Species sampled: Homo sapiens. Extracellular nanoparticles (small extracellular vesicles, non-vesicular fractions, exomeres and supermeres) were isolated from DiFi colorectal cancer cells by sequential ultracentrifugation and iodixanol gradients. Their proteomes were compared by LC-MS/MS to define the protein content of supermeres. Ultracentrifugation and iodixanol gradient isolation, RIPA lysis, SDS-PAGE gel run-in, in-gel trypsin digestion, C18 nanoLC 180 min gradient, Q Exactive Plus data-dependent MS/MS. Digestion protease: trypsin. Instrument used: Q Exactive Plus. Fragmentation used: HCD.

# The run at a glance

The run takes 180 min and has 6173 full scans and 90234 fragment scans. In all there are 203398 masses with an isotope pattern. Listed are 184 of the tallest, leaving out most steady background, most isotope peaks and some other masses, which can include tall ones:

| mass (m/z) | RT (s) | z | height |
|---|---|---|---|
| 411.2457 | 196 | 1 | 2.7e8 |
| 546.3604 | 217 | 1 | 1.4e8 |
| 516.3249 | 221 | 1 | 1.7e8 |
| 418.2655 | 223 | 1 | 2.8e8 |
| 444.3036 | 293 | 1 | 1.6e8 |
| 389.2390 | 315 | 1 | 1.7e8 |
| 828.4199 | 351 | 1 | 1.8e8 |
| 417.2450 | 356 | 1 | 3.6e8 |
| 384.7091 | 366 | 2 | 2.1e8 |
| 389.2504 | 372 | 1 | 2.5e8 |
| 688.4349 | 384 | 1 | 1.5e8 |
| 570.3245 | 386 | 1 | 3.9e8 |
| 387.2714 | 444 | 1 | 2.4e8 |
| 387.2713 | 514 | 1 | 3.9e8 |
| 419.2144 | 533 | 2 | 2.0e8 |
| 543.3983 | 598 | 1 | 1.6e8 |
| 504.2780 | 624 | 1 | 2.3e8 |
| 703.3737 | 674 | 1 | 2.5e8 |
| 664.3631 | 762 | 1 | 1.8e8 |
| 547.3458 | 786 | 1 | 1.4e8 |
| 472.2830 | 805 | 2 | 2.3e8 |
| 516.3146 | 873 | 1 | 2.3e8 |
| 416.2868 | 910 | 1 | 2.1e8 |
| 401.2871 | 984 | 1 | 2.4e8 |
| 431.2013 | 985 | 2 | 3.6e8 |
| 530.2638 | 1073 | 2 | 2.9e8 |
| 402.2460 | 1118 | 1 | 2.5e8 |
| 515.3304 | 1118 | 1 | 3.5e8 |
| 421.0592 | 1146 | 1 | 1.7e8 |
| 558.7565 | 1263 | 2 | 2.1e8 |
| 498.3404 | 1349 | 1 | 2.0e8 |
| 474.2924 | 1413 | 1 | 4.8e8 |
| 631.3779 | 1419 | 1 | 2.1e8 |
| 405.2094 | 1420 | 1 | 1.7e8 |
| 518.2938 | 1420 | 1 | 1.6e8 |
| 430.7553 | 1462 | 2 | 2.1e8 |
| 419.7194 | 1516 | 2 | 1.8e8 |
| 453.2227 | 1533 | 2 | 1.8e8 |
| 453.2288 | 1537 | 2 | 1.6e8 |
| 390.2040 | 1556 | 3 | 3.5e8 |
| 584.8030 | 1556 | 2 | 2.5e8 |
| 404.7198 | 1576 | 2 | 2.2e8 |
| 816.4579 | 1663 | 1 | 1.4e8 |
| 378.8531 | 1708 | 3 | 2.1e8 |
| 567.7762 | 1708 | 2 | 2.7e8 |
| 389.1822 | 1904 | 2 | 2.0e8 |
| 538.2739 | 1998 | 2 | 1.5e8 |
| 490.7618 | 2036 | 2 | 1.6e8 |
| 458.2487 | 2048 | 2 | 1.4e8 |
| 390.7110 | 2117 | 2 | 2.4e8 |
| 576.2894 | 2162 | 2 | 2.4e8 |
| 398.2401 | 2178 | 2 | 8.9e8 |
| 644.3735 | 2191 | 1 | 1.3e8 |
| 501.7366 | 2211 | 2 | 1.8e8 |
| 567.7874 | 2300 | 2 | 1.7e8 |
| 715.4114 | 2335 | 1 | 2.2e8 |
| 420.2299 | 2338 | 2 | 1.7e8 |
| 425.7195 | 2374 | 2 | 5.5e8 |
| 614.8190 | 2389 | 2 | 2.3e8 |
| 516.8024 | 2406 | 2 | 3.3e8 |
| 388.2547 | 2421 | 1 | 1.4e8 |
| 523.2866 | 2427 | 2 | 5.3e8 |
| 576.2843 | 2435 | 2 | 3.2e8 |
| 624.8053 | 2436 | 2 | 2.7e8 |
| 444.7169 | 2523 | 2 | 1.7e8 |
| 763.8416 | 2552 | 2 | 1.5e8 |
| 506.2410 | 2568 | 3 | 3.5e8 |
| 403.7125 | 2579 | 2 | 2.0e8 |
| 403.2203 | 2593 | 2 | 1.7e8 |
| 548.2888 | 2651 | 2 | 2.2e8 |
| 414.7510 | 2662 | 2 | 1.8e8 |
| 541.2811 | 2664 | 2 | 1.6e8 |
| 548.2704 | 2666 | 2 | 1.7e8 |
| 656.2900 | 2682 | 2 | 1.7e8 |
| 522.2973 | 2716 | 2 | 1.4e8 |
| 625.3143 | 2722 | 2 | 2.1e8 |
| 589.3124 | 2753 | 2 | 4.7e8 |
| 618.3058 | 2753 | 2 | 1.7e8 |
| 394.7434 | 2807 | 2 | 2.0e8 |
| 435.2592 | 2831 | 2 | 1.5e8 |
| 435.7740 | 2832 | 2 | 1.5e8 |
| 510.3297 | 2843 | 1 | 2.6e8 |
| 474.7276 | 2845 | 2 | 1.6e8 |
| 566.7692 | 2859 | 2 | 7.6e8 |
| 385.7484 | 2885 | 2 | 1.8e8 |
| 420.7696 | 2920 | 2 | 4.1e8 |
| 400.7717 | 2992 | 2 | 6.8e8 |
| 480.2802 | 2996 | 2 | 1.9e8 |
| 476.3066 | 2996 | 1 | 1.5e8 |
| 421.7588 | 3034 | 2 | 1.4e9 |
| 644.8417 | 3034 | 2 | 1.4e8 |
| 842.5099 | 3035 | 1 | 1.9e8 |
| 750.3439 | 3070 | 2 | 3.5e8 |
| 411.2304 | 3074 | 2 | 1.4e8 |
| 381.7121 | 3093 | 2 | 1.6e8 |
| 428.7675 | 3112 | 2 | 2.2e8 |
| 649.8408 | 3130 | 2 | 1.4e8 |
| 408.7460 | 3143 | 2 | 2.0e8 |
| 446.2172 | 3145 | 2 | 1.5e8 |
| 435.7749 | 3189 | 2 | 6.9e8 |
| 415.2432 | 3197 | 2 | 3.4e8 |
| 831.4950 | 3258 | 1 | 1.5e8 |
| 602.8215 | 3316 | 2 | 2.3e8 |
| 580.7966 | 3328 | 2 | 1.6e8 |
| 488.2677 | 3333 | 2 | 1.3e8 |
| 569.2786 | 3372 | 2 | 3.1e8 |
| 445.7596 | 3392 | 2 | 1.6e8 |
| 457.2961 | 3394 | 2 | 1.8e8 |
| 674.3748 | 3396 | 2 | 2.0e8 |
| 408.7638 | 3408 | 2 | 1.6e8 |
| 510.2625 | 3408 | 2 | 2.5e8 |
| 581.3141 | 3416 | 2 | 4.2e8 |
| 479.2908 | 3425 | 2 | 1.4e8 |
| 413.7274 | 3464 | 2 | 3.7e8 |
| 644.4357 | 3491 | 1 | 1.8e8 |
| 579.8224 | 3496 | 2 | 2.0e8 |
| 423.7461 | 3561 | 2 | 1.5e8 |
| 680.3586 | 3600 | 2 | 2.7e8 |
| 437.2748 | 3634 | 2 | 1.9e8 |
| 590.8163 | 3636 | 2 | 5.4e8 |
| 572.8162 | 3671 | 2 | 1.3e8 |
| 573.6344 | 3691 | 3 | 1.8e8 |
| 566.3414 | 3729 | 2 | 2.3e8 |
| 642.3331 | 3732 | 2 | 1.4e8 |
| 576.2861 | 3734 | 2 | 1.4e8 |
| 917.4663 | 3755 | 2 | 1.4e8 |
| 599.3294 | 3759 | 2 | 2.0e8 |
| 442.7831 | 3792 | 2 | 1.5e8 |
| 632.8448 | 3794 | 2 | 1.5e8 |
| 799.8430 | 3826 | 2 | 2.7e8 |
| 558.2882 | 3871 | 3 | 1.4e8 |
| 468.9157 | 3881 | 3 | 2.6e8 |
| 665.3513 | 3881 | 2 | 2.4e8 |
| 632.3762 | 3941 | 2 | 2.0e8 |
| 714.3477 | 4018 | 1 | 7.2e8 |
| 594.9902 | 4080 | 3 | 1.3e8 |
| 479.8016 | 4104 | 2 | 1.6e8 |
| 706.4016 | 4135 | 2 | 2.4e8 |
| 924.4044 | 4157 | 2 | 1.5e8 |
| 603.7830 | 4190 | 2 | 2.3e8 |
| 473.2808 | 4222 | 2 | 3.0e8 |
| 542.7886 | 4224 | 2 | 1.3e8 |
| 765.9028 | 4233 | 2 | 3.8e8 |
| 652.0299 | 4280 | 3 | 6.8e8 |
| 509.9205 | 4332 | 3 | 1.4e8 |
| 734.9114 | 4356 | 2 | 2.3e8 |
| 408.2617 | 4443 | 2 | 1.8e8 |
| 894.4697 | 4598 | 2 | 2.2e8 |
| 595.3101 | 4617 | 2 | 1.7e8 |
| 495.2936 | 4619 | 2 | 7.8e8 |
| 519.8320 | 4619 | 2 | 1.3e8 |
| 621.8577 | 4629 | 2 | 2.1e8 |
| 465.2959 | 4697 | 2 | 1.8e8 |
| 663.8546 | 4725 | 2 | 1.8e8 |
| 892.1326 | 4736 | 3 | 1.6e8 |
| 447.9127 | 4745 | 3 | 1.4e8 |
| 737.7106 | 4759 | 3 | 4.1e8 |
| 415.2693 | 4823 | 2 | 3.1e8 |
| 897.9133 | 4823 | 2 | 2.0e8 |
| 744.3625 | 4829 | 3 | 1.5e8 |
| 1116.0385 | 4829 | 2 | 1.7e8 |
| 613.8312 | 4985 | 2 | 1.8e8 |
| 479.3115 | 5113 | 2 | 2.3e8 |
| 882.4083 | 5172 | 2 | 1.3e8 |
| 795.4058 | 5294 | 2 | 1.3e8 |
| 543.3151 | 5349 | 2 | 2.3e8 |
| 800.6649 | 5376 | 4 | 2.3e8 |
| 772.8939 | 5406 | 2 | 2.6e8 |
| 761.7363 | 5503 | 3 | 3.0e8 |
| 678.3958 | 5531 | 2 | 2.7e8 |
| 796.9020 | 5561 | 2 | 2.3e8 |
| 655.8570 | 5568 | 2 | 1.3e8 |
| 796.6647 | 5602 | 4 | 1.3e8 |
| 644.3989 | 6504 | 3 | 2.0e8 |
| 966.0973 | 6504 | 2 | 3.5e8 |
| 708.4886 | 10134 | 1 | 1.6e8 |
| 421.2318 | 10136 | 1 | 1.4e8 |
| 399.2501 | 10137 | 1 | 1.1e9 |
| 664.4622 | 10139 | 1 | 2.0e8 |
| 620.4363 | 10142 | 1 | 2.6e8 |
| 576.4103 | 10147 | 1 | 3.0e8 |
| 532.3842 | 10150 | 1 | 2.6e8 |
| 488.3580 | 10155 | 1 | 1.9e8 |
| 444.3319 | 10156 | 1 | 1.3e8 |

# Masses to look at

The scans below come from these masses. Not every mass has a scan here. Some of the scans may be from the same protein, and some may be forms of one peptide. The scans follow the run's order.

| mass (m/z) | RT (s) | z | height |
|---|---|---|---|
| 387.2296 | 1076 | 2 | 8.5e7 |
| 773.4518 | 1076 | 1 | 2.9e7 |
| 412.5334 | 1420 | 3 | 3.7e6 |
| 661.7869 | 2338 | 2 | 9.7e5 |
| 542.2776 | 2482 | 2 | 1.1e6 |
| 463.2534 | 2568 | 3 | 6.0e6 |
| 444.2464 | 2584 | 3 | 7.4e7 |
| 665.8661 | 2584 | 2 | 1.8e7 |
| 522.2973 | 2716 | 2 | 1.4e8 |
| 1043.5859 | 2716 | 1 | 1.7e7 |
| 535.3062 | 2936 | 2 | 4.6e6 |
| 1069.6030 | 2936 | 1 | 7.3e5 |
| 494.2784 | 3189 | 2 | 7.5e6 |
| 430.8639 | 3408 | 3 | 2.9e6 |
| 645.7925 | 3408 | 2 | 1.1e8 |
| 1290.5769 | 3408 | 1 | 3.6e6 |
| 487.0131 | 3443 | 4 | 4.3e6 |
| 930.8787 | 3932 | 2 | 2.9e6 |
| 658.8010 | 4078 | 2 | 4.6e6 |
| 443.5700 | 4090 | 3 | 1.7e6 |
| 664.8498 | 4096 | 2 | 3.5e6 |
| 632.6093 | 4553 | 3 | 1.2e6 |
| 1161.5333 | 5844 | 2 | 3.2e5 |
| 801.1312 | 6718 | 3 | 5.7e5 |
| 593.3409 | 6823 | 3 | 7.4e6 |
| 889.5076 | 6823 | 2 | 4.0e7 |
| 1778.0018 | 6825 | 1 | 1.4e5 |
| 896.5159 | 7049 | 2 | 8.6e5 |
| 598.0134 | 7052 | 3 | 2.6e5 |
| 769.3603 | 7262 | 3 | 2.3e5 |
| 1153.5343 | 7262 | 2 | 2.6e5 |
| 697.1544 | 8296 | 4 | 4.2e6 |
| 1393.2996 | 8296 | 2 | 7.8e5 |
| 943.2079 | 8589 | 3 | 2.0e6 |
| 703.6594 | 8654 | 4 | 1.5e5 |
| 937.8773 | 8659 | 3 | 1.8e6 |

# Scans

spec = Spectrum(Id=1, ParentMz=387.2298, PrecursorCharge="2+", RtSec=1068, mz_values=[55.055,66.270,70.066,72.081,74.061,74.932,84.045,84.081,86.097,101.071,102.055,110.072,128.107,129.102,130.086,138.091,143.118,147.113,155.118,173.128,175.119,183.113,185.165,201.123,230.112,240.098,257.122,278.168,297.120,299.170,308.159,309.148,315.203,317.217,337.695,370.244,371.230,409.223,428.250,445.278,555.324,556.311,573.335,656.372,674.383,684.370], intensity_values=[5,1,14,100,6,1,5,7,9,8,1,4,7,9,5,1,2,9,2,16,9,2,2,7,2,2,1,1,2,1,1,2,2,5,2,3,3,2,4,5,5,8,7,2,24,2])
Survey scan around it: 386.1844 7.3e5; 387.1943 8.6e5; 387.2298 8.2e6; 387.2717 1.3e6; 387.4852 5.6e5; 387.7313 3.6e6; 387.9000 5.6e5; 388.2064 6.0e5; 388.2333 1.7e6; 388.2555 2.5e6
Fragment assignments: imm(V) 72.081; imm(T) 74.061; imm(Q-NH3) 84.045; imm(K-NH3) 84.081; imm(L/I) 86.097; imm(Q) 101.071; y1-H2O 129.102; y1-NH3 130.086; y1 147.113; a2 173.128; b2-H2O 183.113; b2 201.123; int TQ 230.112; int QGL 299.170; y3 317.217; y6²⁺ 337.695; y4-NH3 428.250; y4 445.278; y5-NH3 556.311; y5 573.335; y6-H2O 656.372; y6 674.383
Leading candidate: VTQQGLK
Probability: 99%
Source protein: Fatty acid synthase (FASN, P49327)

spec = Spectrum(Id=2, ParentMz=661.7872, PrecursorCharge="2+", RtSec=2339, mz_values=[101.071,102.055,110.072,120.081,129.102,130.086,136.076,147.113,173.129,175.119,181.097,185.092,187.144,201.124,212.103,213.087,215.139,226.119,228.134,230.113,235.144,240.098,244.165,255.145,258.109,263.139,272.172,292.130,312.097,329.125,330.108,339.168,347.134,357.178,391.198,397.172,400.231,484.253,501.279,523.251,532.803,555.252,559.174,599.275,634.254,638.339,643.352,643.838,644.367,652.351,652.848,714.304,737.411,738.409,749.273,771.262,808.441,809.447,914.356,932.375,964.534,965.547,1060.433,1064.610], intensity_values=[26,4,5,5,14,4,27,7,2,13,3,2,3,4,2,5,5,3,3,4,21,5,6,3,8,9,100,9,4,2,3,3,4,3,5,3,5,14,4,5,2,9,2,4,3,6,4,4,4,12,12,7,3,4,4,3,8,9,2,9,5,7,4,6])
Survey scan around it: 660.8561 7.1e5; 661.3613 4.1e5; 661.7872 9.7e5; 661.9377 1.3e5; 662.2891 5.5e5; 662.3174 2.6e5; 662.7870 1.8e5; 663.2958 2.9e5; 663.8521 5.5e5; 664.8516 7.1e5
Fragment assignments: imm(Q) 101.071; imm(Y) 136.076; y1 175.119; int DP-CO 185.092; int DP 213.087; a2 235.144; y2-NH3 255.145; b2 263.139; y2 272.172; int YQ 292.130; int QW[+31.9898] 347.134; b3 391.198; y4 484.253; y5 599.275; y6 714.304; y7-H2O 914.356; y7 932.375; y8 1060.433
Leading candidate: VYQW[+31.9898]DDPDPR
Probability: 90%
Source protein: Fatty acid synthase (FASN, P49327)

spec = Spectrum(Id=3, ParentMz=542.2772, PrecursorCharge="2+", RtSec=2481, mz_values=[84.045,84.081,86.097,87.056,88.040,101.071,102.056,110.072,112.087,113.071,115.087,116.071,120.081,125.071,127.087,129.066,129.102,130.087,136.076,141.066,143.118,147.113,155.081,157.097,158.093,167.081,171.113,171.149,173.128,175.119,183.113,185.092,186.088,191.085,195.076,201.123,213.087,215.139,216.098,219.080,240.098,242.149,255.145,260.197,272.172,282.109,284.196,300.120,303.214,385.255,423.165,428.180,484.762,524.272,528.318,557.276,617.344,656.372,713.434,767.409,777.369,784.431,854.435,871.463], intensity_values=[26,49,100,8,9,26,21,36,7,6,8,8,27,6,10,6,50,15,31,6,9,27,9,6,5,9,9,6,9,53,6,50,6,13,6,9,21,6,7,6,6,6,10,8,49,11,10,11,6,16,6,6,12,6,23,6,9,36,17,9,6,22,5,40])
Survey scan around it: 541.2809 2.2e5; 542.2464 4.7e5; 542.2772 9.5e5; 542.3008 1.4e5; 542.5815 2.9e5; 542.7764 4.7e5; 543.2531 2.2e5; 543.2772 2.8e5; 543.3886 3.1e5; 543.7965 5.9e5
Fragment assignments: imm(Q-NH3) 84.045; imm(L/I) 86.097; a1 88.040; imm(Q) 101.071; imm(R-NH3) 112.087; y1-NH3 158.093; y1 175.119; a2 185.092; b2-H2O 195.076; b2 213.087; int SQ 216.098; y2-NH3 255.145; y2 272.172; b3-H2O 282.109; b3 300.120; y3 385.255; b4 428.180; y8²⁺ 484.762; y4 528.318; y5 656.372; y6-NH3 767.409; y6 784.431; y7-NH3 854.435; y7 871.463
Leading candidate: DPSQQE[+14.0157]LPR
Probability: 90%
Source protein: Fatty acid synthase (FASN, P49327)

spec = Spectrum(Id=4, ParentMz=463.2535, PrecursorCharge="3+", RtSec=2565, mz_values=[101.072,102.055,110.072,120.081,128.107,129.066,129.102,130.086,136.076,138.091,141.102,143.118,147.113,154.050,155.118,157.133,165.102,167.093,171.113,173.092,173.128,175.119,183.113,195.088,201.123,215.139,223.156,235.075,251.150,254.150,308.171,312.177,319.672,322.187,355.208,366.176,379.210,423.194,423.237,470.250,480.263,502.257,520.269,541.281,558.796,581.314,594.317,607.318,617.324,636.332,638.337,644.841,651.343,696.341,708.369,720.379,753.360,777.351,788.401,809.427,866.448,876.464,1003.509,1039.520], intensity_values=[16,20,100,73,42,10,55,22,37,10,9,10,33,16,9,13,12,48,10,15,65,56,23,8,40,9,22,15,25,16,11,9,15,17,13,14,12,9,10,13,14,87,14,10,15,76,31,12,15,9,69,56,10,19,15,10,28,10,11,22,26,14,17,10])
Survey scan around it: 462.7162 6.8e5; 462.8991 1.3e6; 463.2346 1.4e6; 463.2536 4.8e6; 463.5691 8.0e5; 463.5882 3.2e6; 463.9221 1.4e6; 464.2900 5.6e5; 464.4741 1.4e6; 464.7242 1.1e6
Fragment assignments: imm(H) 110.072; int TA 173.092; a2 173.128; y1 175.119; b2-H2O 183.113; b2 201.123; int IH-CO 223.156; int IH 251.150; b3-H2O 254.150; y5²⁺ 319.672; int AIH 322.187; int HID 366.176; int TAIH 423.237; y3 470.250; y8²⁺ 502.257; y4 541.281; y9²⁺ 558.796; y10²⁺ 594.317; b11²⁺ 607.318; y11-NH3²⁺ 636.332; y5 638.337; y11²⁺ 644.841; y6 753.360; y7 866.448; y8 1003.509
Leading candidate: VTAIHIDPATH[+57.0215]R
Probability: 55%
Source protein: Fatty acid synthase (FASN, P49327), if the peptide is right

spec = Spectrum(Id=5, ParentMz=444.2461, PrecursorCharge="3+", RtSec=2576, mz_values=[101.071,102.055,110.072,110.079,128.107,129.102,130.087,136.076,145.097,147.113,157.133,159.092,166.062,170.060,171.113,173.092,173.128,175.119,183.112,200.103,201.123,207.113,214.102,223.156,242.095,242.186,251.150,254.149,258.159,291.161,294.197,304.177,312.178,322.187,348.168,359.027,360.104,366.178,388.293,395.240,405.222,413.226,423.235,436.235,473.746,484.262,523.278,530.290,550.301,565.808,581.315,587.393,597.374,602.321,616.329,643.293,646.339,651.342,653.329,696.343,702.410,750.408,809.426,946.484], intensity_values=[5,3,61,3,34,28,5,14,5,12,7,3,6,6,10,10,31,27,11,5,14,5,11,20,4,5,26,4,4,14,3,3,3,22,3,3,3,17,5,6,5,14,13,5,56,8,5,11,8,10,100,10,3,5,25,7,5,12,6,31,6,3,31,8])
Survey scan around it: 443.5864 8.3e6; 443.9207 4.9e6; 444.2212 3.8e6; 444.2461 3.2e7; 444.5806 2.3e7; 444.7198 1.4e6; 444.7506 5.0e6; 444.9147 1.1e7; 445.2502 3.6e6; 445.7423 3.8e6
Fragment assignments: imm(H) 110.072; int TA-CO 145.097; int TA 173.092; a2 173.128; y1 175.119; b2-H2O 183.112; b2 201.123; y3²⁺ 207.113; int IH-CO 223.156; int IH 251.150; b3-H2O 254.149; y5²⁺ 291.161; y2 312.178; int AIH 322.187; int HID 366.178; y3 413.226; int TAIH 423.235; y8²⁺ 473.746; y4 484.262; y9²⁺ 530.290; y10²⁺ 565.808; y5 581.315; y11²⁺ 616.329; y6 696.343; b7 750.408; y7 809.426; y8 946.484
Leading candidate: VTAIHIDPATHR
Probability: 99%
Source protein: Fatty acid synthase (FASN, P49327)

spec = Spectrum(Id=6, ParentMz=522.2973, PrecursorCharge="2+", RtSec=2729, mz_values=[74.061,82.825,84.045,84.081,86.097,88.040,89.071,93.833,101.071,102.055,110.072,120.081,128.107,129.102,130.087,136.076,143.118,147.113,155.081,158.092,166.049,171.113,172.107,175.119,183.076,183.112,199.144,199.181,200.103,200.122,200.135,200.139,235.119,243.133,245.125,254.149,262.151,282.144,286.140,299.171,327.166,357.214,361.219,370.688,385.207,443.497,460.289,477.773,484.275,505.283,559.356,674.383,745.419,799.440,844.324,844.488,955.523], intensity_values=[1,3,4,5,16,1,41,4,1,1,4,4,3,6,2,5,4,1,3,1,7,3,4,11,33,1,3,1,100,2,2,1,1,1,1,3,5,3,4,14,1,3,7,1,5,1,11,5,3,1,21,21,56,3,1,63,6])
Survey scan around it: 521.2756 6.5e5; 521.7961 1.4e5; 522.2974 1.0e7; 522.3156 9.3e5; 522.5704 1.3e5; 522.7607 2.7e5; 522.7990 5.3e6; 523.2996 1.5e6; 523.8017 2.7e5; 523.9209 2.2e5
Fragment assignments: imm(Q-NH3) 84.045; imm(D) 88.040; imm(Q) 101.071; int VA-CO 143.118; y1-NH3 158.092; int VA 171.113; a2 172.107; y1 175.119; b2-NH3 183.076; int VV 199.144; b2 200.103; y2-NH3 245.125; y2 262.151; b3-NH3 282.144; int VAD 286.140; b3 299.171; y3 361.219; int VADV 385.207; y4 460.289; y9-H2O²⁺ 477.773; y5 559.356; y6 674.383; y7 745.419; y8 844.488; y9-NH3 955.523
Leading candidate: AQVADVVVSR
Probability: 99%
Source protein: Fatty acid synthase (FASN, P49327)

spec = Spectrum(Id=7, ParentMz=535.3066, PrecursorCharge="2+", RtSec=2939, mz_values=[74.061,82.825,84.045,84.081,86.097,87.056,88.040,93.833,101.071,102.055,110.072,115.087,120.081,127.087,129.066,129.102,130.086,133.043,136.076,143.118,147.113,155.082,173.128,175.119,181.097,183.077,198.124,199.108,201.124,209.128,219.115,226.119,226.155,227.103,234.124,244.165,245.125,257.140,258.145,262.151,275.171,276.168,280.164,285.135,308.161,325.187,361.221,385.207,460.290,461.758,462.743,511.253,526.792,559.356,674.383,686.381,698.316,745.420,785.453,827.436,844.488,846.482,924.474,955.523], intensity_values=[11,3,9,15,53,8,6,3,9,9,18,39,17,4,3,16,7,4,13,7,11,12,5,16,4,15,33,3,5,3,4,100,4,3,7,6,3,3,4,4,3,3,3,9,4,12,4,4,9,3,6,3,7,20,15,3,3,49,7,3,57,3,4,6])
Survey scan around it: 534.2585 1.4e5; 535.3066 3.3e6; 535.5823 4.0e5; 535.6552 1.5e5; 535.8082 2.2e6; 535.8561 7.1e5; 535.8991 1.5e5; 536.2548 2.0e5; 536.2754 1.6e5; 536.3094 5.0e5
Compared with scan 6, the neutral mass is about 26.02 Da heavier. The peaks in common include that scan's y1, y2, y3, y4, y5, y6, y7 and y8. Moved by the same mass: that scan's b2 to 226.119, b3 to 325.187.
Fragment assignments: imm(Q-NH3) 84.045; imm(D) 88.040; imm(Q) 101.071; y1 175.119; a2 198.124; b2 226.119; y2-NH3 245.125; y2 262.151; b3-NH3 308.161; b3 325.187; y3 361.221; int VADV 385.207; y4 460.290; b5 511.253; precursor-NH3²⁺ 526.792; y5 559.356; y6 674.383; y7 745.420; y8 844.488; y9-NH3 955.523
Leading candidate: [+26.0157]-AQVADVVVSR
Probability: 85%
Source protein: Fatty acid synthase (FASN, P49327)

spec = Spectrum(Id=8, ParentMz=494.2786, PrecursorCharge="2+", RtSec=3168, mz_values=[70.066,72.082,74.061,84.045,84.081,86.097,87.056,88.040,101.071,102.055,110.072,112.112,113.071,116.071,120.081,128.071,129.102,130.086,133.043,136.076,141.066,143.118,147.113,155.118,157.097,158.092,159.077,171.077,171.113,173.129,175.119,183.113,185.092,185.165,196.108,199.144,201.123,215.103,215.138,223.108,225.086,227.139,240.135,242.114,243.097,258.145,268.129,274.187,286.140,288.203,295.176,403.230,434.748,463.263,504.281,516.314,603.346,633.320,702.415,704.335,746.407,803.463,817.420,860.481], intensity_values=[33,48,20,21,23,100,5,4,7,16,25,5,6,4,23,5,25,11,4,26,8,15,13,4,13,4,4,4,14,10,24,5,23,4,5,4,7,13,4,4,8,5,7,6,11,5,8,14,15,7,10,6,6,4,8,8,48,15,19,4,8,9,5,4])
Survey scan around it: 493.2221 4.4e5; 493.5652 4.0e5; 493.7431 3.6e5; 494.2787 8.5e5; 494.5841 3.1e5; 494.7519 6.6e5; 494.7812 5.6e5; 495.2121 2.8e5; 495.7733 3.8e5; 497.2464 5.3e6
Fragment assignments: imm(V) 72.082; imm(T) 74.061; imm(E-H2O) 84.045; imm(L/I) 86.097; imm(E) 102.055; b1 128.071; int GT-H2O 141.066; a2 157.097; y1-NH3 158.092; int GT 159.077; int TV-CO 173.129; y1 175.119; int TV-H2O 183.113; b2 185.092; int TV 201.123; a3 258.145; b3-H2O 268.129; y2 274.187; b3 286.140; y3 403.230; y4 516.314; y5 603.346; y6 702.415; y7 803.463; y8 860.481
Leading candidate: [+26.0157]-TGTVSLEVR
Probability: 80%
Source protein: Fatty acid synthase (FASN, P49327), if the peptide is right

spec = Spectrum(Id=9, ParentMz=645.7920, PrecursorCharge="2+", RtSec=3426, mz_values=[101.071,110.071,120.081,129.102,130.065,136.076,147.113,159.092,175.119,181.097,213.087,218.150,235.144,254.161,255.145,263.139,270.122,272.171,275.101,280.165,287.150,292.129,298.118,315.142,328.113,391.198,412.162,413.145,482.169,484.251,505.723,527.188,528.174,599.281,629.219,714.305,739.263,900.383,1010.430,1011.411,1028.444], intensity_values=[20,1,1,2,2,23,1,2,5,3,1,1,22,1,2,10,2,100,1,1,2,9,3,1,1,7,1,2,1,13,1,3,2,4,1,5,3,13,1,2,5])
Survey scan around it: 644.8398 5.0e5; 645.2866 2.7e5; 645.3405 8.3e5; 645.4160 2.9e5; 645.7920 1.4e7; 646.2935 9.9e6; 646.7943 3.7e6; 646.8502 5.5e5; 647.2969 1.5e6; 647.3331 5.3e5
Relative to scan 2, the neutral mass is about 31.99 Da lighter. Recurring here: that scan's b2, b3, y1, y2, y4, y5 and y6. Moved by the same mass: that scan's y7 to 900.383, y8 to 1028.444.
Fragment assignments: imm(Q) 101.071; imm(Y) 136.076; imm(W) 159.092; y1 175.119; int DP 213.087; a2 235.144; y2-H2O 254.161; y2-NH3 255.145; b2 263.139; y2 272.171; int YQ 292.129; int DDP 328.113; b3 391.198; y4 484.251; y8-H2O²⁺ 505.723; y5 599.281; y6 714.305; y7 900.383; y8-H2O 1010.430; y8-NH3 1011.411; y8 1028.444
Leading candidate: VYQWDDPDPR
Probability: 99%
Source protein: Fatty acid synthase (FASN, P49327)

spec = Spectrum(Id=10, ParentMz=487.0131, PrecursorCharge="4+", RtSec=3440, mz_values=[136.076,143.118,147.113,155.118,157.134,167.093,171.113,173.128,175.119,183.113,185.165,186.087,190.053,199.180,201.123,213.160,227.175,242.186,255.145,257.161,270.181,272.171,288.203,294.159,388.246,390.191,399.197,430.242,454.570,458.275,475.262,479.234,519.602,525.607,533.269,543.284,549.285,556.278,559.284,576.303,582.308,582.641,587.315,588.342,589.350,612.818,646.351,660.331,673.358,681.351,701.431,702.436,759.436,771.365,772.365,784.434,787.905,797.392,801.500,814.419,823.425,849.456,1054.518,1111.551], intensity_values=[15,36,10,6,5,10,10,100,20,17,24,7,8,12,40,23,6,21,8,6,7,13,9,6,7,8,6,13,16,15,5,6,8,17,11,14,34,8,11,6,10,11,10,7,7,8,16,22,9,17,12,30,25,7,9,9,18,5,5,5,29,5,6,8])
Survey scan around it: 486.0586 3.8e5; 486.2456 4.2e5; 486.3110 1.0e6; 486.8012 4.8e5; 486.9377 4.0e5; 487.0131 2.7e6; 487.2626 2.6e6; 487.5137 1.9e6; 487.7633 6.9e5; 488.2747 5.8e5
Fragment assignments: none
Leading candidate: none found

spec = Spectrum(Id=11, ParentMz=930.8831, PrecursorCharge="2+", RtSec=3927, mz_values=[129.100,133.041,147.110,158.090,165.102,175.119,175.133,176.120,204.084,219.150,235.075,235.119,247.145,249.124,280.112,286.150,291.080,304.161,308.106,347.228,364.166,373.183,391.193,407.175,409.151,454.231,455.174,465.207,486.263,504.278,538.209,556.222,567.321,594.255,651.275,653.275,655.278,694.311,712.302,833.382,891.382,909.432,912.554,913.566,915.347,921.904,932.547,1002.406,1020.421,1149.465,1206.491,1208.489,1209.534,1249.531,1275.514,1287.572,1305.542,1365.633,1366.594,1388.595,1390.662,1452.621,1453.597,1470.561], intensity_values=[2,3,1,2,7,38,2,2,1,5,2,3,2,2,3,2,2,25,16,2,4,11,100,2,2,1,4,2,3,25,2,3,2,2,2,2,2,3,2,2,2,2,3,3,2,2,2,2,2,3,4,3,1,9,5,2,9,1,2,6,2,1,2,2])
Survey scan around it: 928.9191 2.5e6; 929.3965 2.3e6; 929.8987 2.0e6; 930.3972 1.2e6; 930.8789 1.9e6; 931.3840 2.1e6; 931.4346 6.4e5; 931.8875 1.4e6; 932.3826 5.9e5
Fragment assignments: y1-NH3 158.090; y1 175.119; int PH 235.119; int FT 249.124; a2 280.112; y2-H2O 286.150; y2 304.161; b2 308.106; y3-H2O 373.183; y3 391.193; int C[+57.0215]FT 409.151; b3 455.174; int PHTE 465.207; y4-H2O 486.263; y4 504.278; b4-H2O 538.209; b4 556.222; int PHTEE 594.255; int PHTEEG 651.275; b5 653.275; y5 655.278; y6 712.302; b7 891.382; b8-H2O 1002.406; b8 1020.421; b9 1149.465; b10 1206.491; y10 1208.489; y11 1305.542; b12 1470.561
Leading candidate: FC[+57.0215]FTPHTEEGC[+47.9847]LSER
Probability: 90%
Source protein: Fatty acid synthase (FASN, P49327)

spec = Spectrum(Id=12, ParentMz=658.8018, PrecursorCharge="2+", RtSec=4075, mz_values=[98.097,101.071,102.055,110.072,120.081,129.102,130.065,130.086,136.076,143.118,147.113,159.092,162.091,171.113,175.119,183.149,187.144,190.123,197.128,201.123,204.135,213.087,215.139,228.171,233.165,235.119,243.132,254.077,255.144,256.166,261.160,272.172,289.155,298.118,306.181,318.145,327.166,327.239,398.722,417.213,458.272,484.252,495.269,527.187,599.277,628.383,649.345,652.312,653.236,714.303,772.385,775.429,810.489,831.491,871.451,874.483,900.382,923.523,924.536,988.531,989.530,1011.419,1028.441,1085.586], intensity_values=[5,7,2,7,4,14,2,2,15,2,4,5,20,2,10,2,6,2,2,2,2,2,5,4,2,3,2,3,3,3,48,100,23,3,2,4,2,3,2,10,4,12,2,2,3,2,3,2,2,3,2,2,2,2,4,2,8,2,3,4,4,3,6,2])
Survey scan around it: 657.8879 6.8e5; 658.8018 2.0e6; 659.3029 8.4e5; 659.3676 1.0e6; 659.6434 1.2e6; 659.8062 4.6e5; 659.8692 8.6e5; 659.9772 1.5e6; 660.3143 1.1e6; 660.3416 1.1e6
Against scan 9, the neutral mass is about 26.02 Da heavier. The peaks in common include scan 9's y1, y2, y4, y5, y6, y7 and y8. Moved by the same mass: scan 9's b2 to 289.155, b3 to 417.213.
Fragment assignments: a1 98.097; imm(Q) 101.071; imm(Y) 136.076; imm(W) 159.092; y1 175.119; int DP 213.087; y2-NH3 255.144; a2 261.160; y2 272.172; b2 289.155; b3 417.213; y4 484.252; y5 599.277; y6 714.303; y7 900.382; y8-NH3 1011.419; y8 1028.441
Leading candidate: [+26.0157]-VYQWDDPDPR
Probability: 85%
Source protein: Fatty acid synthase (FASN, P49327)

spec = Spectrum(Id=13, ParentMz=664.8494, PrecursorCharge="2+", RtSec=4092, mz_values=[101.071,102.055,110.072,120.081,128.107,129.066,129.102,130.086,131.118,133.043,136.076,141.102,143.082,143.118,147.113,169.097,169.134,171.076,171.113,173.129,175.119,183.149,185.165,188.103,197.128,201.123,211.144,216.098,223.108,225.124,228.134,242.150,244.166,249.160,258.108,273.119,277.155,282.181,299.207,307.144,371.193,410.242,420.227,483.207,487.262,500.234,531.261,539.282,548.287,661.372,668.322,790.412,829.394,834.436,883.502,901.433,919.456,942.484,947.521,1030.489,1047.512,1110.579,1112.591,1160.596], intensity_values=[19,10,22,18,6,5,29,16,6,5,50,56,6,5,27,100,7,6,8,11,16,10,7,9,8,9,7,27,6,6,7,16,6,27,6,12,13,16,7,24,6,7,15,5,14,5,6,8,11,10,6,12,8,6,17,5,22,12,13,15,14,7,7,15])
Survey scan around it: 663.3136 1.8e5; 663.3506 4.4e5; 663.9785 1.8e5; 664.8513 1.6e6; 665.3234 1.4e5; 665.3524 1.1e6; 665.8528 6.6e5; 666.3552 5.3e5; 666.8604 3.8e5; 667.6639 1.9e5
Fragment assignments: imm(Q) 101.071; imm(E) 102.055; y1-H2O 129.102; y1-NH3 130.086; imm(C(cam)) 133.043; a2 141.102; y1 147.113; b2 169.097; int LQ 242.150; int QE 258.108; b3 282.181; y2 307.144; int LQE 371.193; b4 410.242; y3 420.227; int LQEE 500.234; y4-NH3 531.261; b5 539.282; y4 548.287; y5 661.372; b6 668.322; y6 790.412; y7 919.456; y8-NH3 1030.489; y8 1047.512; y9 1160.596
Leading candidate: [+26.0157]-AALQEELQLC[+57.0215]K
Probability: 90%
Source protein: Fatty acid synthase (FASN, P49327)

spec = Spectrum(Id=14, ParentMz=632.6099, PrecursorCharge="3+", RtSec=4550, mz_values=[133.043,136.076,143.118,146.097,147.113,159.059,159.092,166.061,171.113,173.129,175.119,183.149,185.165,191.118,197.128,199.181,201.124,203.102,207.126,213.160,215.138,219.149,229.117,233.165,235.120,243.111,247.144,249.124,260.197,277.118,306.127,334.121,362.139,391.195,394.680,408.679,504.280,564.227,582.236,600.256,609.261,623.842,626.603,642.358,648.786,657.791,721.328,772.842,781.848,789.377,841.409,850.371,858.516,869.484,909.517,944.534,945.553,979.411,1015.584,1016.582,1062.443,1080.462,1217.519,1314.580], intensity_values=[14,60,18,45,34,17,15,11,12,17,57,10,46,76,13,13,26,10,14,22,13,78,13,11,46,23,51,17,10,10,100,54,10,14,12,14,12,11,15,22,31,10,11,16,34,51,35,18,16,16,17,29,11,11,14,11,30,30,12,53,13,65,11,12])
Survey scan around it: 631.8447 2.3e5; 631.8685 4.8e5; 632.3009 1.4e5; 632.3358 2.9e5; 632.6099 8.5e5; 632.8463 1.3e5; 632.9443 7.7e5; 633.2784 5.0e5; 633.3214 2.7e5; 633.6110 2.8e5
Relative to scan 11, the neutral mass is about 35.06 Da heavier. The peaks in common include scan 11's y1, y3 and y4.
Fragment assignments: imm(C(cam)) 133.043; a1 146.097; int LS-CO 173.129; y1 175.119; int LS 201.124; int PH 235.120; int FT 249.124; a2 306.127; b2 334.121; y3 391.195; b6²⁺ 408.679; y4 504.280; b4-H2O 564.227; b4 582.236; y10-H2O²⁺ 600.256; y10²⁺ 609.261; precursor-H2O³⁺ 626.603; y11-H2O²⁺ 648.786; y11²⁺ 657.791; y6 721.328; y13-H2O²⁺ 772.842; y13²⁺ 781.848; y7 850.371; y8 979.411; y9-H2O 1062.443; y9 1080.462; y10 1217.519; y11 1314.580
Leading candidate: [+26.0157]-FC[+57.0215]FTPHTEEGC[+57.0215]LSER
Probability: 85%
Source protein: Fatty acid synthase (FASN, P49327)

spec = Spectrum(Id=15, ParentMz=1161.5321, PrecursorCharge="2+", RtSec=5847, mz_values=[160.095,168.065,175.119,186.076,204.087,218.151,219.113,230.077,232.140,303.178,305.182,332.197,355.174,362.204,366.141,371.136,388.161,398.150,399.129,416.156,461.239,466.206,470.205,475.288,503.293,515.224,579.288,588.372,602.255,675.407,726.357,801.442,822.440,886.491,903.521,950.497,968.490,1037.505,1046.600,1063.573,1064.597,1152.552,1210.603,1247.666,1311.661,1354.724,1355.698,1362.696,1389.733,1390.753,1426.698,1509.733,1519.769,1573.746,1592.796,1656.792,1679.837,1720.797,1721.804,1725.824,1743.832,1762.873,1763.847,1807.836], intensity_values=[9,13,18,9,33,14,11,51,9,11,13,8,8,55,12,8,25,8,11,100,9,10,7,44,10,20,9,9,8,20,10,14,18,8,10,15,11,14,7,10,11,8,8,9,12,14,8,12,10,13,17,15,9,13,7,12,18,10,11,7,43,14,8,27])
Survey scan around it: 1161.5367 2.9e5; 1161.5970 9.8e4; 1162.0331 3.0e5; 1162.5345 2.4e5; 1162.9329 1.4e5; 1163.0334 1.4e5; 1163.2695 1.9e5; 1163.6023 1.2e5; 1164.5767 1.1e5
Fragment assignments: y2 218.151; b2 230.077; y3 305.182; y4 362.204; a3 388.161; b3-H2O 398.150; b3-NH3 399.129; b3 416.156; y5 475.288; b4 515.224; y6 588.372; b5 602.255; y7 675.407; y8 822.440; y9 950.497; y10 1063.573; y14-CH4SO 1509.733; y15-CH4SO 1656.792; y15 1720.797; y15 isotope 1721.804; y16-CH4SO 1743.832; y16 1807.836
Leading candidate: DNWVSFMDTM[+31.9898]LQM[+15.9949]SILGSAK
Probability: 60%
Close rivals: DNWVSFM[+31.9898]DTMLQM[+15.9949]SILGSAK (confidence 30%)
The site of the modification is ambiguous.
Source protein: Fatty acid synthase (FASN, P49327)

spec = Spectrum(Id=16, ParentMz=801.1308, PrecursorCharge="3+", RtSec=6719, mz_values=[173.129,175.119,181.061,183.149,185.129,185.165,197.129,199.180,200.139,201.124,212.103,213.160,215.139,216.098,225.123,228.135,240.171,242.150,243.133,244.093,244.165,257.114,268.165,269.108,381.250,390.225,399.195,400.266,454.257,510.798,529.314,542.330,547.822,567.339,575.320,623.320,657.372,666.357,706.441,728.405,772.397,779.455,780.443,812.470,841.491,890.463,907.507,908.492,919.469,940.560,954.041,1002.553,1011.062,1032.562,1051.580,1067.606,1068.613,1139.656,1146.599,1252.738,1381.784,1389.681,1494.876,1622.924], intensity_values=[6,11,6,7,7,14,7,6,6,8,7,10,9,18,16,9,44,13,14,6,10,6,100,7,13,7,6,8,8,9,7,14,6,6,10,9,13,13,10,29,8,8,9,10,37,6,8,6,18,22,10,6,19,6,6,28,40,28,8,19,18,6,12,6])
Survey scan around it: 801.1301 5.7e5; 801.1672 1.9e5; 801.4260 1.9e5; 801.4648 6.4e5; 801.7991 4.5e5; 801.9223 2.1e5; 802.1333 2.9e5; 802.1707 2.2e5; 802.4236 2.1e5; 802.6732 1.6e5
Fragment assignments: int LA 185.129; int VL-CO 185.165; int LN-CO 200.139; int VL 213.160; int LE-CO 215.139; int LE-H2O 225.123; int LN 228.135; a2 240.171; int QL 242.150; int LE 243.133; y2 244.165; b2 268.165; b3 381.250; y3 400.266; y4 529.314; y5 657.372; b6 666.357; y6 728.405; y7 841.491; b8-NH3 890.463; b8 907.507; y8 940.560; y17²⁺ 954.041; y18²⁺ 1011.062; y9-NH3 1051.580; y19²⁺ 1067.606; y9 1068.613; y10 1139.656; y11 1252.738; y12 1381.784; y13 1494.876; y14 1622.924
Leading candidate: [+26.0157]-LQLNGNLQLELAQVLAQERPK
Probability: 85%
Source protein: Fatty acid synthase (FASN, P49327)

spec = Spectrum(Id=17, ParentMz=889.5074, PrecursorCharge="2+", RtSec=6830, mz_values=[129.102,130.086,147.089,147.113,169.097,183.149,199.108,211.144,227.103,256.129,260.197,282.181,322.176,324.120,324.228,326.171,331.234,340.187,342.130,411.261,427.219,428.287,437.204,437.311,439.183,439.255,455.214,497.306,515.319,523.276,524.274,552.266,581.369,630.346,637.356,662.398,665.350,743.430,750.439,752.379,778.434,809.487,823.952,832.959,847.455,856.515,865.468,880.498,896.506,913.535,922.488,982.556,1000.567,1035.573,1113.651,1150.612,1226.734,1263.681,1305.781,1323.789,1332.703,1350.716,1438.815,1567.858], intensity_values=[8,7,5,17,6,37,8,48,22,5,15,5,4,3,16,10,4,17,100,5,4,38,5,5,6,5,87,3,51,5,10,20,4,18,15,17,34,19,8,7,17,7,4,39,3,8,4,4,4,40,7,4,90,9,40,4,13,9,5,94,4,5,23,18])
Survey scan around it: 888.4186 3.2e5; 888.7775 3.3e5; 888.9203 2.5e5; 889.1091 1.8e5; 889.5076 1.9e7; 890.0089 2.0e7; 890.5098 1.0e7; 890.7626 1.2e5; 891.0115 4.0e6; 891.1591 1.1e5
Fragment assignments: y1-H2O 129.102; y1-NH3 130.086; y1 147.113; int PA 169.097; a2 183.149; int PE-CO 199.108; b2 211.144; int PE 227.103; int SPA 256.129; y2 260.197; int PAL 282.181; b3-H2O 322.176; int PED-H2O 324.120; int PLL 324.228; int DPL 326.171; y3 331.234; b3 340.187; int PED 342.130; y4-NH3 411.261; a4 427.219; y4 428.287; b4-H2O 437.204; int PEDP 439.183; int DPLL 439.255; b4 455.214; y5-H2O 497.306; y5 515.319; a5 524.274; b5 552.266; int PLLSGL 581.369; y6 630.346; a6 637.356; y13²⁺ 662.398; b6 665.350; y7 743.430; a7 750.439; b7 778.434; y16-H2O²⁺ 823.952; y16²⁺ 832.959; b8-H2O 847.455; y8 856.515; b8 865.468; precursor-H2O²⁺ 880.498; y9-NH3 896.506; y9 913.535; b9 922.488; y10-H2O 982.556; y10 1000.567; b10 1035.573; y11 1113.651; y12 1226.734; b12 1263.681; y13-H2O 1305.781; y13 1323.789; b13-H2O 1332.703; b13 1350.716; y14 1438.815; y15 1567.858
Leading candidate: LPEDPLLSGLLDSPALK
Probability: 99%
Source protein: Fatty acid synthase (FASN, P49327)

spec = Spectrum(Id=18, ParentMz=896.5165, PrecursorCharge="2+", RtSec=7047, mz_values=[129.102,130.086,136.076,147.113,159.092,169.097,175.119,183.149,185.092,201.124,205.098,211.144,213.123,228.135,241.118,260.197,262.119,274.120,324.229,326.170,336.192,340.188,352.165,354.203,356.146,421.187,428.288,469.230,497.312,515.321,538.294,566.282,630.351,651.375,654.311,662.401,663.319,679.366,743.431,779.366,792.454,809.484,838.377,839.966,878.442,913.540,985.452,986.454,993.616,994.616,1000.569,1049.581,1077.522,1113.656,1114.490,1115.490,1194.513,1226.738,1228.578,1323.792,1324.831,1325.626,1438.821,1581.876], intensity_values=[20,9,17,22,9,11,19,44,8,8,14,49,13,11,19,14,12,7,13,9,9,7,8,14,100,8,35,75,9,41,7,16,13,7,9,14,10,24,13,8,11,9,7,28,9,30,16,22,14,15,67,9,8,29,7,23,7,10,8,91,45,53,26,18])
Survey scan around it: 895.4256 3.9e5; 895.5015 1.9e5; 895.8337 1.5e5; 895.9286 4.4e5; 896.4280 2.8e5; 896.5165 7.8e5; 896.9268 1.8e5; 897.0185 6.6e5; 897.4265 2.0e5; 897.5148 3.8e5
Relative to scan 17, the neutral mass is about 14.02 Da heavier. The peaks in common include scan 17's y7, y9, y10, y11, y12, y13, y13²⁺ and y14. Shifted by that mass: that scan's b3 to 354.203, b4 to 469.230, b5 to 566.282, b6 to 679.366, b7 to 792.454.
Fragment assignments: y1-H2O 129.102; y1-NH3 130.086; y1 147.113; int PA 169.097; a2 183.149; int SP 185.092; int LS 201.124; b2 211.144; int PE[+14.0157]-CO 213.123; int PE[+14.0157] 241.118; y2 260.197; int PLL 324.229; int DPL 326.170; b3-H2O 336.192; b3 354.203; int PE[+14.0157]D 356.146; y4 428.288; b4 469.230; y5-H2O 497.312; y5 515.321; b5 566.282; y6 630.351; a6 651.375; y13²⁺ 662.401; b6 679.366; y7 743.431; b7 792.454; y16²⁺ 839.966; y9 913.540; y10 1000.569; b10 1049.581; y11 1113.656; y12 1226.738; y13 1323.792; y14 1438.821; y15 1581.876
Leading candidate: LPE[+14.0157]DPLLSGLLDSPALK
Probability: 90%
Source protein: Fatty acid synthase (FASN, P49327)

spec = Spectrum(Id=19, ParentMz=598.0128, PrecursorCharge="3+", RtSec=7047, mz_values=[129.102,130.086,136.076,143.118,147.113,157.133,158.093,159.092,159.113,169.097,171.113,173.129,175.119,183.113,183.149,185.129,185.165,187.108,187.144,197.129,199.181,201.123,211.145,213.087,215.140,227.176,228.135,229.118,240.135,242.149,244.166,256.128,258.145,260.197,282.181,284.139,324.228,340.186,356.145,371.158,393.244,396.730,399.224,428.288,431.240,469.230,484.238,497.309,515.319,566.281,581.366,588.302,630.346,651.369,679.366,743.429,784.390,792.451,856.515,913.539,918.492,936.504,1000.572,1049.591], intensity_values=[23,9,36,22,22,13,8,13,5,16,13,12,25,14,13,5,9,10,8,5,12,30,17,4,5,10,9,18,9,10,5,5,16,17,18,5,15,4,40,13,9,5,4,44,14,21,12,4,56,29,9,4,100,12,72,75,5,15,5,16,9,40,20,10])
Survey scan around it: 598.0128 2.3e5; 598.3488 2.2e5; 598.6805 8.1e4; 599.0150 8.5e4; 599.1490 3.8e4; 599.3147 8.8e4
Fragment assignments: none
Leading candidate: unidentified

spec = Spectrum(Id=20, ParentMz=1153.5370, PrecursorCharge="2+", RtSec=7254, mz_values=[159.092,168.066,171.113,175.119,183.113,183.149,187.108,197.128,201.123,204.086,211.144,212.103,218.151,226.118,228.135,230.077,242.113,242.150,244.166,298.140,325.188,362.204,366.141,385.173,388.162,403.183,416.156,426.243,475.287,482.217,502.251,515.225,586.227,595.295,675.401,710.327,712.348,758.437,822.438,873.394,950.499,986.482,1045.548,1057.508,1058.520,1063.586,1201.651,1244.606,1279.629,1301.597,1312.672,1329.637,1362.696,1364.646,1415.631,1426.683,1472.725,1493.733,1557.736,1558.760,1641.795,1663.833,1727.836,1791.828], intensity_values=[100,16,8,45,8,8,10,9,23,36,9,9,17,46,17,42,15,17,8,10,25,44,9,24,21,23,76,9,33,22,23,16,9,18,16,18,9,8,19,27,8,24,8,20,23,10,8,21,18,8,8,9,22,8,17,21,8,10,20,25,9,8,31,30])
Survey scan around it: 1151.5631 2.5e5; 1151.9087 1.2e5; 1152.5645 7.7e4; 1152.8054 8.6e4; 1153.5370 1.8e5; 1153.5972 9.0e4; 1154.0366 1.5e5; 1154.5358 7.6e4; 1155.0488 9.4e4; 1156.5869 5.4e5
Fragment assignments: imm(W) 159.092; y2-NH3 201.123; y2 218.151; b2 230.077; y4 362.204; a3 388.162; b3 416.156; y5 475.287; b4 515.225; y7 675.401; y8-CH4SO 758.437; y8 822.438; y9 950.499; y10 1063.586; y13-CH4SO 1362.696; y13 1426.683; y14-CH4SO 1493.733; y14 1557.736; y16-CH4SO 1727.836; y16 1791.828
Leading candidate: DNWVSFMDTM[+15.9949]LQM[+15.9949]SILGSAK
Probability: 95%
Source protein: Fatty acid synthase (FASN, P49327)

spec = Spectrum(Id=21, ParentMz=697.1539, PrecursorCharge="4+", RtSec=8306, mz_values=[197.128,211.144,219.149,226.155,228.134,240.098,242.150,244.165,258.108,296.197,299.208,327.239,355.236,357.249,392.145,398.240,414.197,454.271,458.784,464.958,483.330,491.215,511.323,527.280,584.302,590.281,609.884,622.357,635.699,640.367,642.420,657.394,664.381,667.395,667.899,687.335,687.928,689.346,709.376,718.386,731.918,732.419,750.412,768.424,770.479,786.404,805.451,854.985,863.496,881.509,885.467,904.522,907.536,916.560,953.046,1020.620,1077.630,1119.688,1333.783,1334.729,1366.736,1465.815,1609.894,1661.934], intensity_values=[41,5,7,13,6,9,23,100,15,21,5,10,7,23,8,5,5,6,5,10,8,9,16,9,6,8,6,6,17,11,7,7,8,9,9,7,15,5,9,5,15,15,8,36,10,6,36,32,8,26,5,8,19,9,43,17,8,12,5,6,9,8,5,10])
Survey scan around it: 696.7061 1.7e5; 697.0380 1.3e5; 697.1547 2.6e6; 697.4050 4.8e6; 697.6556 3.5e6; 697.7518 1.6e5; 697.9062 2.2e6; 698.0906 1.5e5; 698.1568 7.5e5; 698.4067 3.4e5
Fragment assignments: int PV 197.128; int LP 211.144; y2-H2O 226.155; int GLG 228.134; int EQ-H2O 240.098; b3 242.150; y2 244.165; int EQ 258.108; int PVV 296.197; a4 327.239; b4 355.236; y3 357.249; int FED 392.145; int GVEQ 414.197; y8²⁺ 454.271; a6 483.330; int VFED 491.215; b6 511.323; y11²⁺ 609.884; b7-H2O 622.357; y17³⁺ 635.699; b7 640.367; y6 642.420; y12²⁺ 667.395; y12²⁺ isotope 667.899; int PVVFED 687.335; y13²⁺ 731.918; y13²⁺ isotope 732.419; b8-H2O 750.412; b8 768.424; y7 770.479; y14²⁺ 805.451; y15²⁺ 854.985; b9-H2O 863.496; b9 881.509; y16²⁺ 904.522; y8 907.536; y17²⁺ 953.046; y9 1020.620; b11 1077.630; y10 1119.688; y12 1333.783; y14 1609.894
Leading candidate: ALGLGVEQLPVVFEDVVLHQATILPK
Probability: 99%
Source protein: Fatty acid synthase (FASN, P49327)

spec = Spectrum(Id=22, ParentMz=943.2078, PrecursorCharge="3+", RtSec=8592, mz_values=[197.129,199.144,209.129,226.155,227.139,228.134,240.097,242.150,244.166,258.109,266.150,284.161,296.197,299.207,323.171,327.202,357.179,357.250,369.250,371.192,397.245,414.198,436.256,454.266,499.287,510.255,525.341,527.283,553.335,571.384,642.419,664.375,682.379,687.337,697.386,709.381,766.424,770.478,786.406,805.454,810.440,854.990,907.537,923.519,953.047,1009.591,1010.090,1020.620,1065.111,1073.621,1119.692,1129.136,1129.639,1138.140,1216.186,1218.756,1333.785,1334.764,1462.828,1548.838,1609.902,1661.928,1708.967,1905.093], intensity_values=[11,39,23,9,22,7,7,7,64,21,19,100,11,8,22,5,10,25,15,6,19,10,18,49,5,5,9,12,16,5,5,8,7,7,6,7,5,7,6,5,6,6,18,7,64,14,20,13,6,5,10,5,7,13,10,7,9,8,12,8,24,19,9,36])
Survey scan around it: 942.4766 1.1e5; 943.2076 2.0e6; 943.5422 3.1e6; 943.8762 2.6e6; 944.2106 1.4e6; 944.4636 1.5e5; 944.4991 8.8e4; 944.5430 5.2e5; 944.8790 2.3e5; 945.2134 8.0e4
Against scan 21, this peptide measures about 42.02 Da heavier. Recurring here: that scan's y8, y9, y10, y12, y14, y14²⁺, y15²⁺ and y17²⁺. Moved by the same mass: scan 21's b3 to 284.161, b4 to 397.245, b6 to 553.335, b7 to 682.379, b8 to 810.440.
Fragment assignments: int PV 197.129; a2 199.144; b2-H2O 209.129; y2-H2O 226.155; b2 227.139; int GLG 228.134; int EQ-H2O 240.097; int QL 242.150; y2 244.166; int EQ 258.109; b3-H2O 266.150; b3 284.161; int PVV 296.197; int GLGV 327.202; int VEQ 357.179; y3 357.250; a4 369.250; int EQL 371.192; b4 397.245; int GVEQ 414.198; b5-H2O 436.256; b5 454.266; a6 525.341; b6 553.335; y5 571.384; y6 642.419; b7 682.379; int PVVFED 687.337; y7 770.478; y14²⁺ 805.454; b8 810.440; y15²⁺ 854.990; y8 907.537; b9 923.519; y17²⁺ 953.047; y18²⁺ 1009.591; y18²⁺ isotope 1010.090; y9 1020.620; y19-NH3²⁺ 1065.111; y19²⁺ 1073.621; y10 1119.692; y20²⁺ 1138.140; y22²⁺ 1216.186; y11 1218.756; y12 1333.785; y13 1462.828; y14 1609.902; y15 1708.967; y17 1905.093
Leading candidate: [+42.0106]-ALGLGVEQLPVVFEDVVLHQATILPK
Probability: 85%
Source protein: Fatty acid synthase (FASN, P49327)

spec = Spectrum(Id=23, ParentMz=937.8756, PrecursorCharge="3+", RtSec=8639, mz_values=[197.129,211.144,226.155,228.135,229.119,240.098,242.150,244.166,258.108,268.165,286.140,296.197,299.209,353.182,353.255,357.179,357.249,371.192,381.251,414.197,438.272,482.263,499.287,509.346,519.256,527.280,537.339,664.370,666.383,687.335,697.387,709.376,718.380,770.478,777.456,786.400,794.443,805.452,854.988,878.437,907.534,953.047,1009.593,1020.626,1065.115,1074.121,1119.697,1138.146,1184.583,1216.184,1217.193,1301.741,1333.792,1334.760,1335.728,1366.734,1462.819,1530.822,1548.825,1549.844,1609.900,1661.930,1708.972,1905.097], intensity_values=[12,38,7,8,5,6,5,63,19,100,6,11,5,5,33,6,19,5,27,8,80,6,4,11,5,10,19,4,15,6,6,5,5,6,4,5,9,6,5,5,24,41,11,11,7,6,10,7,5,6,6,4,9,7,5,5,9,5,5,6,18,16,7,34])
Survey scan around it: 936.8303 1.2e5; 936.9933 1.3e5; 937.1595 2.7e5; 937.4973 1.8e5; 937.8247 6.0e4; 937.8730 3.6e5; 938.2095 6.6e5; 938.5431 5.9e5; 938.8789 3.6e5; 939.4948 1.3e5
Relative to scan 21, this peptide measures about 26.02 Da heavier. Recurring here: that scan's y7, y9, y10, y12, y14, y14²⁺, y15²⁺ and y17²⁺. Shifted by that mass: scan 21's b3 to 268.165, b4 to 381.251, b6 to 537.339, b7 to 666.383, b8 to 794.443.
Fragment assignments: int PV 197.129; b2 211.144; y2-H2O 226.155; int GLG 228.135; int VE 229.119; int EQ-H2O 240.098; int QL 242.150; y2 244.166; int EQ 258.108; b3 268.165; int GVE 286.140; int PVV 296.197; int EQL-H2O 353.182; a4 353.255; int VEQ 357.179; y3 357.249; int EQL 371.192; b4 381.251; int GVEQ 414.197; b5 438.272; a6 509.346; b6 537.339; b7 666.383; int PVVFED 687.335; y7 770.478; b8 794.443; y14²⁺ 805.452; y15²⁺ 854.988; b9 907.534; y17²⁺ 953.047; y18²⁺ 1009.593; y9 1020.626; y19-NH3²⁺ 1065.115; y10 1119.697; y20²⁺ 1138.146; y22²⁺ 1216.184; y12 1333.792; y13 1462.819; y14 1609.900; y15 1708.972; b18 1905.097
Leading candidate: [+26.0157]-ALGLGVEQLPVVFEDVVLHQATILPK
Probability: 90%
Source protein: Fatty acid synthase (FASN, P49327)

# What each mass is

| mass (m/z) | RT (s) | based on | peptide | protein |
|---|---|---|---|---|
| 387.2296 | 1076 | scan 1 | VTQQGLK | FASN |
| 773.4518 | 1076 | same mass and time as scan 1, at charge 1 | VTQQGLK | FASN |
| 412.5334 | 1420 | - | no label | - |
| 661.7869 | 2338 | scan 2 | VYQW[+31.9898]DDPDPR | FASN |
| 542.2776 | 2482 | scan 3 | DPSQQE[+14.0157]LPR | FASN |
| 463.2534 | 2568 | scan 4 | VTAIHIDPATH[+57.0215]R (uncertain) | FASN, if the peptide is right |
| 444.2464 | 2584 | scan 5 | VTAIHIDPATHR | FASN |
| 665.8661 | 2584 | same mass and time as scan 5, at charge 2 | VTAIHIDPATHR | FASN |
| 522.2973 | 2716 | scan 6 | AQVADVVVSR | FASN |
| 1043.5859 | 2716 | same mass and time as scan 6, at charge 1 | AQVADVVVSR | FASN |
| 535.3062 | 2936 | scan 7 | [+26.0157]-AQVADVVVSR | FASN |
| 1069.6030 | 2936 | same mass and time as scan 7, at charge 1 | [+26.0157]-AQVADVVVSR | FASN |
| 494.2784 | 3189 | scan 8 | [+26.0157]-TGTVSLEVR (uncertain) | FASN, if the peptide is right |
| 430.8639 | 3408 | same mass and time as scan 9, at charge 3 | VYQWDDPDPR | FASN |
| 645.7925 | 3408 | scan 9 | VYQWDDPDPR | FASN |
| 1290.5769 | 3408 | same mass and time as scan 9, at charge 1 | VYQWDDPDPR | FASN |
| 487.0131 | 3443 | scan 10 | no label | - |
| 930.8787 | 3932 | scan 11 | FC[+57.0215]FTPHTEEGC[+47.9847]LSER | FASN |
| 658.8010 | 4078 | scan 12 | [+26.0157]-VYQWDDPDPR | FASN |
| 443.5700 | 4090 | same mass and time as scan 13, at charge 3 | [+26.0157]-AALQEELQLC[+57.0215]K | FASN |
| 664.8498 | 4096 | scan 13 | [+26.0157]-AALQEELQLC[+57.0215]K | FASN |
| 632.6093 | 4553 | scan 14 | [+26.0157]-FC[+57.0215]FTPHTEEGC[+57.0215]LSER | FASN |
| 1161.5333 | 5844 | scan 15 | DNWVSFMDTM[+31.9898]LQM[+15.9949]SILGSAK (site uncertain) | FASN |
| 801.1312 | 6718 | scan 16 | [+26.0157]-LQLNGNLQLELAQVLAQERPK | FASN |
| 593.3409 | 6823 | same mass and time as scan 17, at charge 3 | LPEDPLLSGLLDSPALK | FASN |
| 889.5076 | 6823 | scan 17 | LPEDPLLSGLLDSPALK | FASN |
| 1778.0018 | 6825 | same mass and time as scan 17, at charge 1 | LPEDPLLSGLLDSPALK | FASN |
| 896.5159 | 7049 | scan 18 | LPE[+14.0157]DPLLSGLLDSPALK | FASN |
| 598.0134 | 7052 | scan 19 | no label | - |
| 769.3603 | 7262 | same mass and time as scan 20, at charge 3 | DNWVSFMDTM[+15.9949]LQM[+15.9949]SILGSAK | FASN |
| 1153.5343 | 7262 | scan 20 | DNWVSFMDTM[+15.9949]LQM[+15.9949]SILGSAK | FASN |
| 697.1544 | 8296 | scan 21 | ALGLGVEQLPVVFEDVVLHQATILPK | FASN |
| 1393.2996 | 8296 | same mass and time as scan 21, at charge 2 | ALGLGVEQLPVVFEDVVLHQATILPK | FASN |
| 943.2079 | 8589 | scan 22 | [+42.0106]-ALGLGVEQLPVVFEDVVLHQATILPK | FASN |
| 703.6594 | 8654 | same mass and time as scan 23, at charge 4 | [+26.0157]-ALGLGVEQLPVVFEDVVLHQATILPK | FASN |
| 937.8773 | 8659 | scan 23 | [+26.0157]-ALGLGVEQLPVVFEDVVLHQATILPK | FASN |

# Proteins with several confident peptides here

- Scans 1, 2, 3, 5, 6, 7, 9, 11, 12, 13, 14, 15, 16, 17, 18, 20, 21, 22 and 23: 11 peptides of Fatty acid synthase (FASN, P49327). These scans cover residues 902-927, 958-967, 1024-1043, 1052-1063, 1073-1082, 1117-1142, 1152-1158, 1172-1180 and 1188-1225 of its 2511 residues. Scans 4 and 8 may belong here too.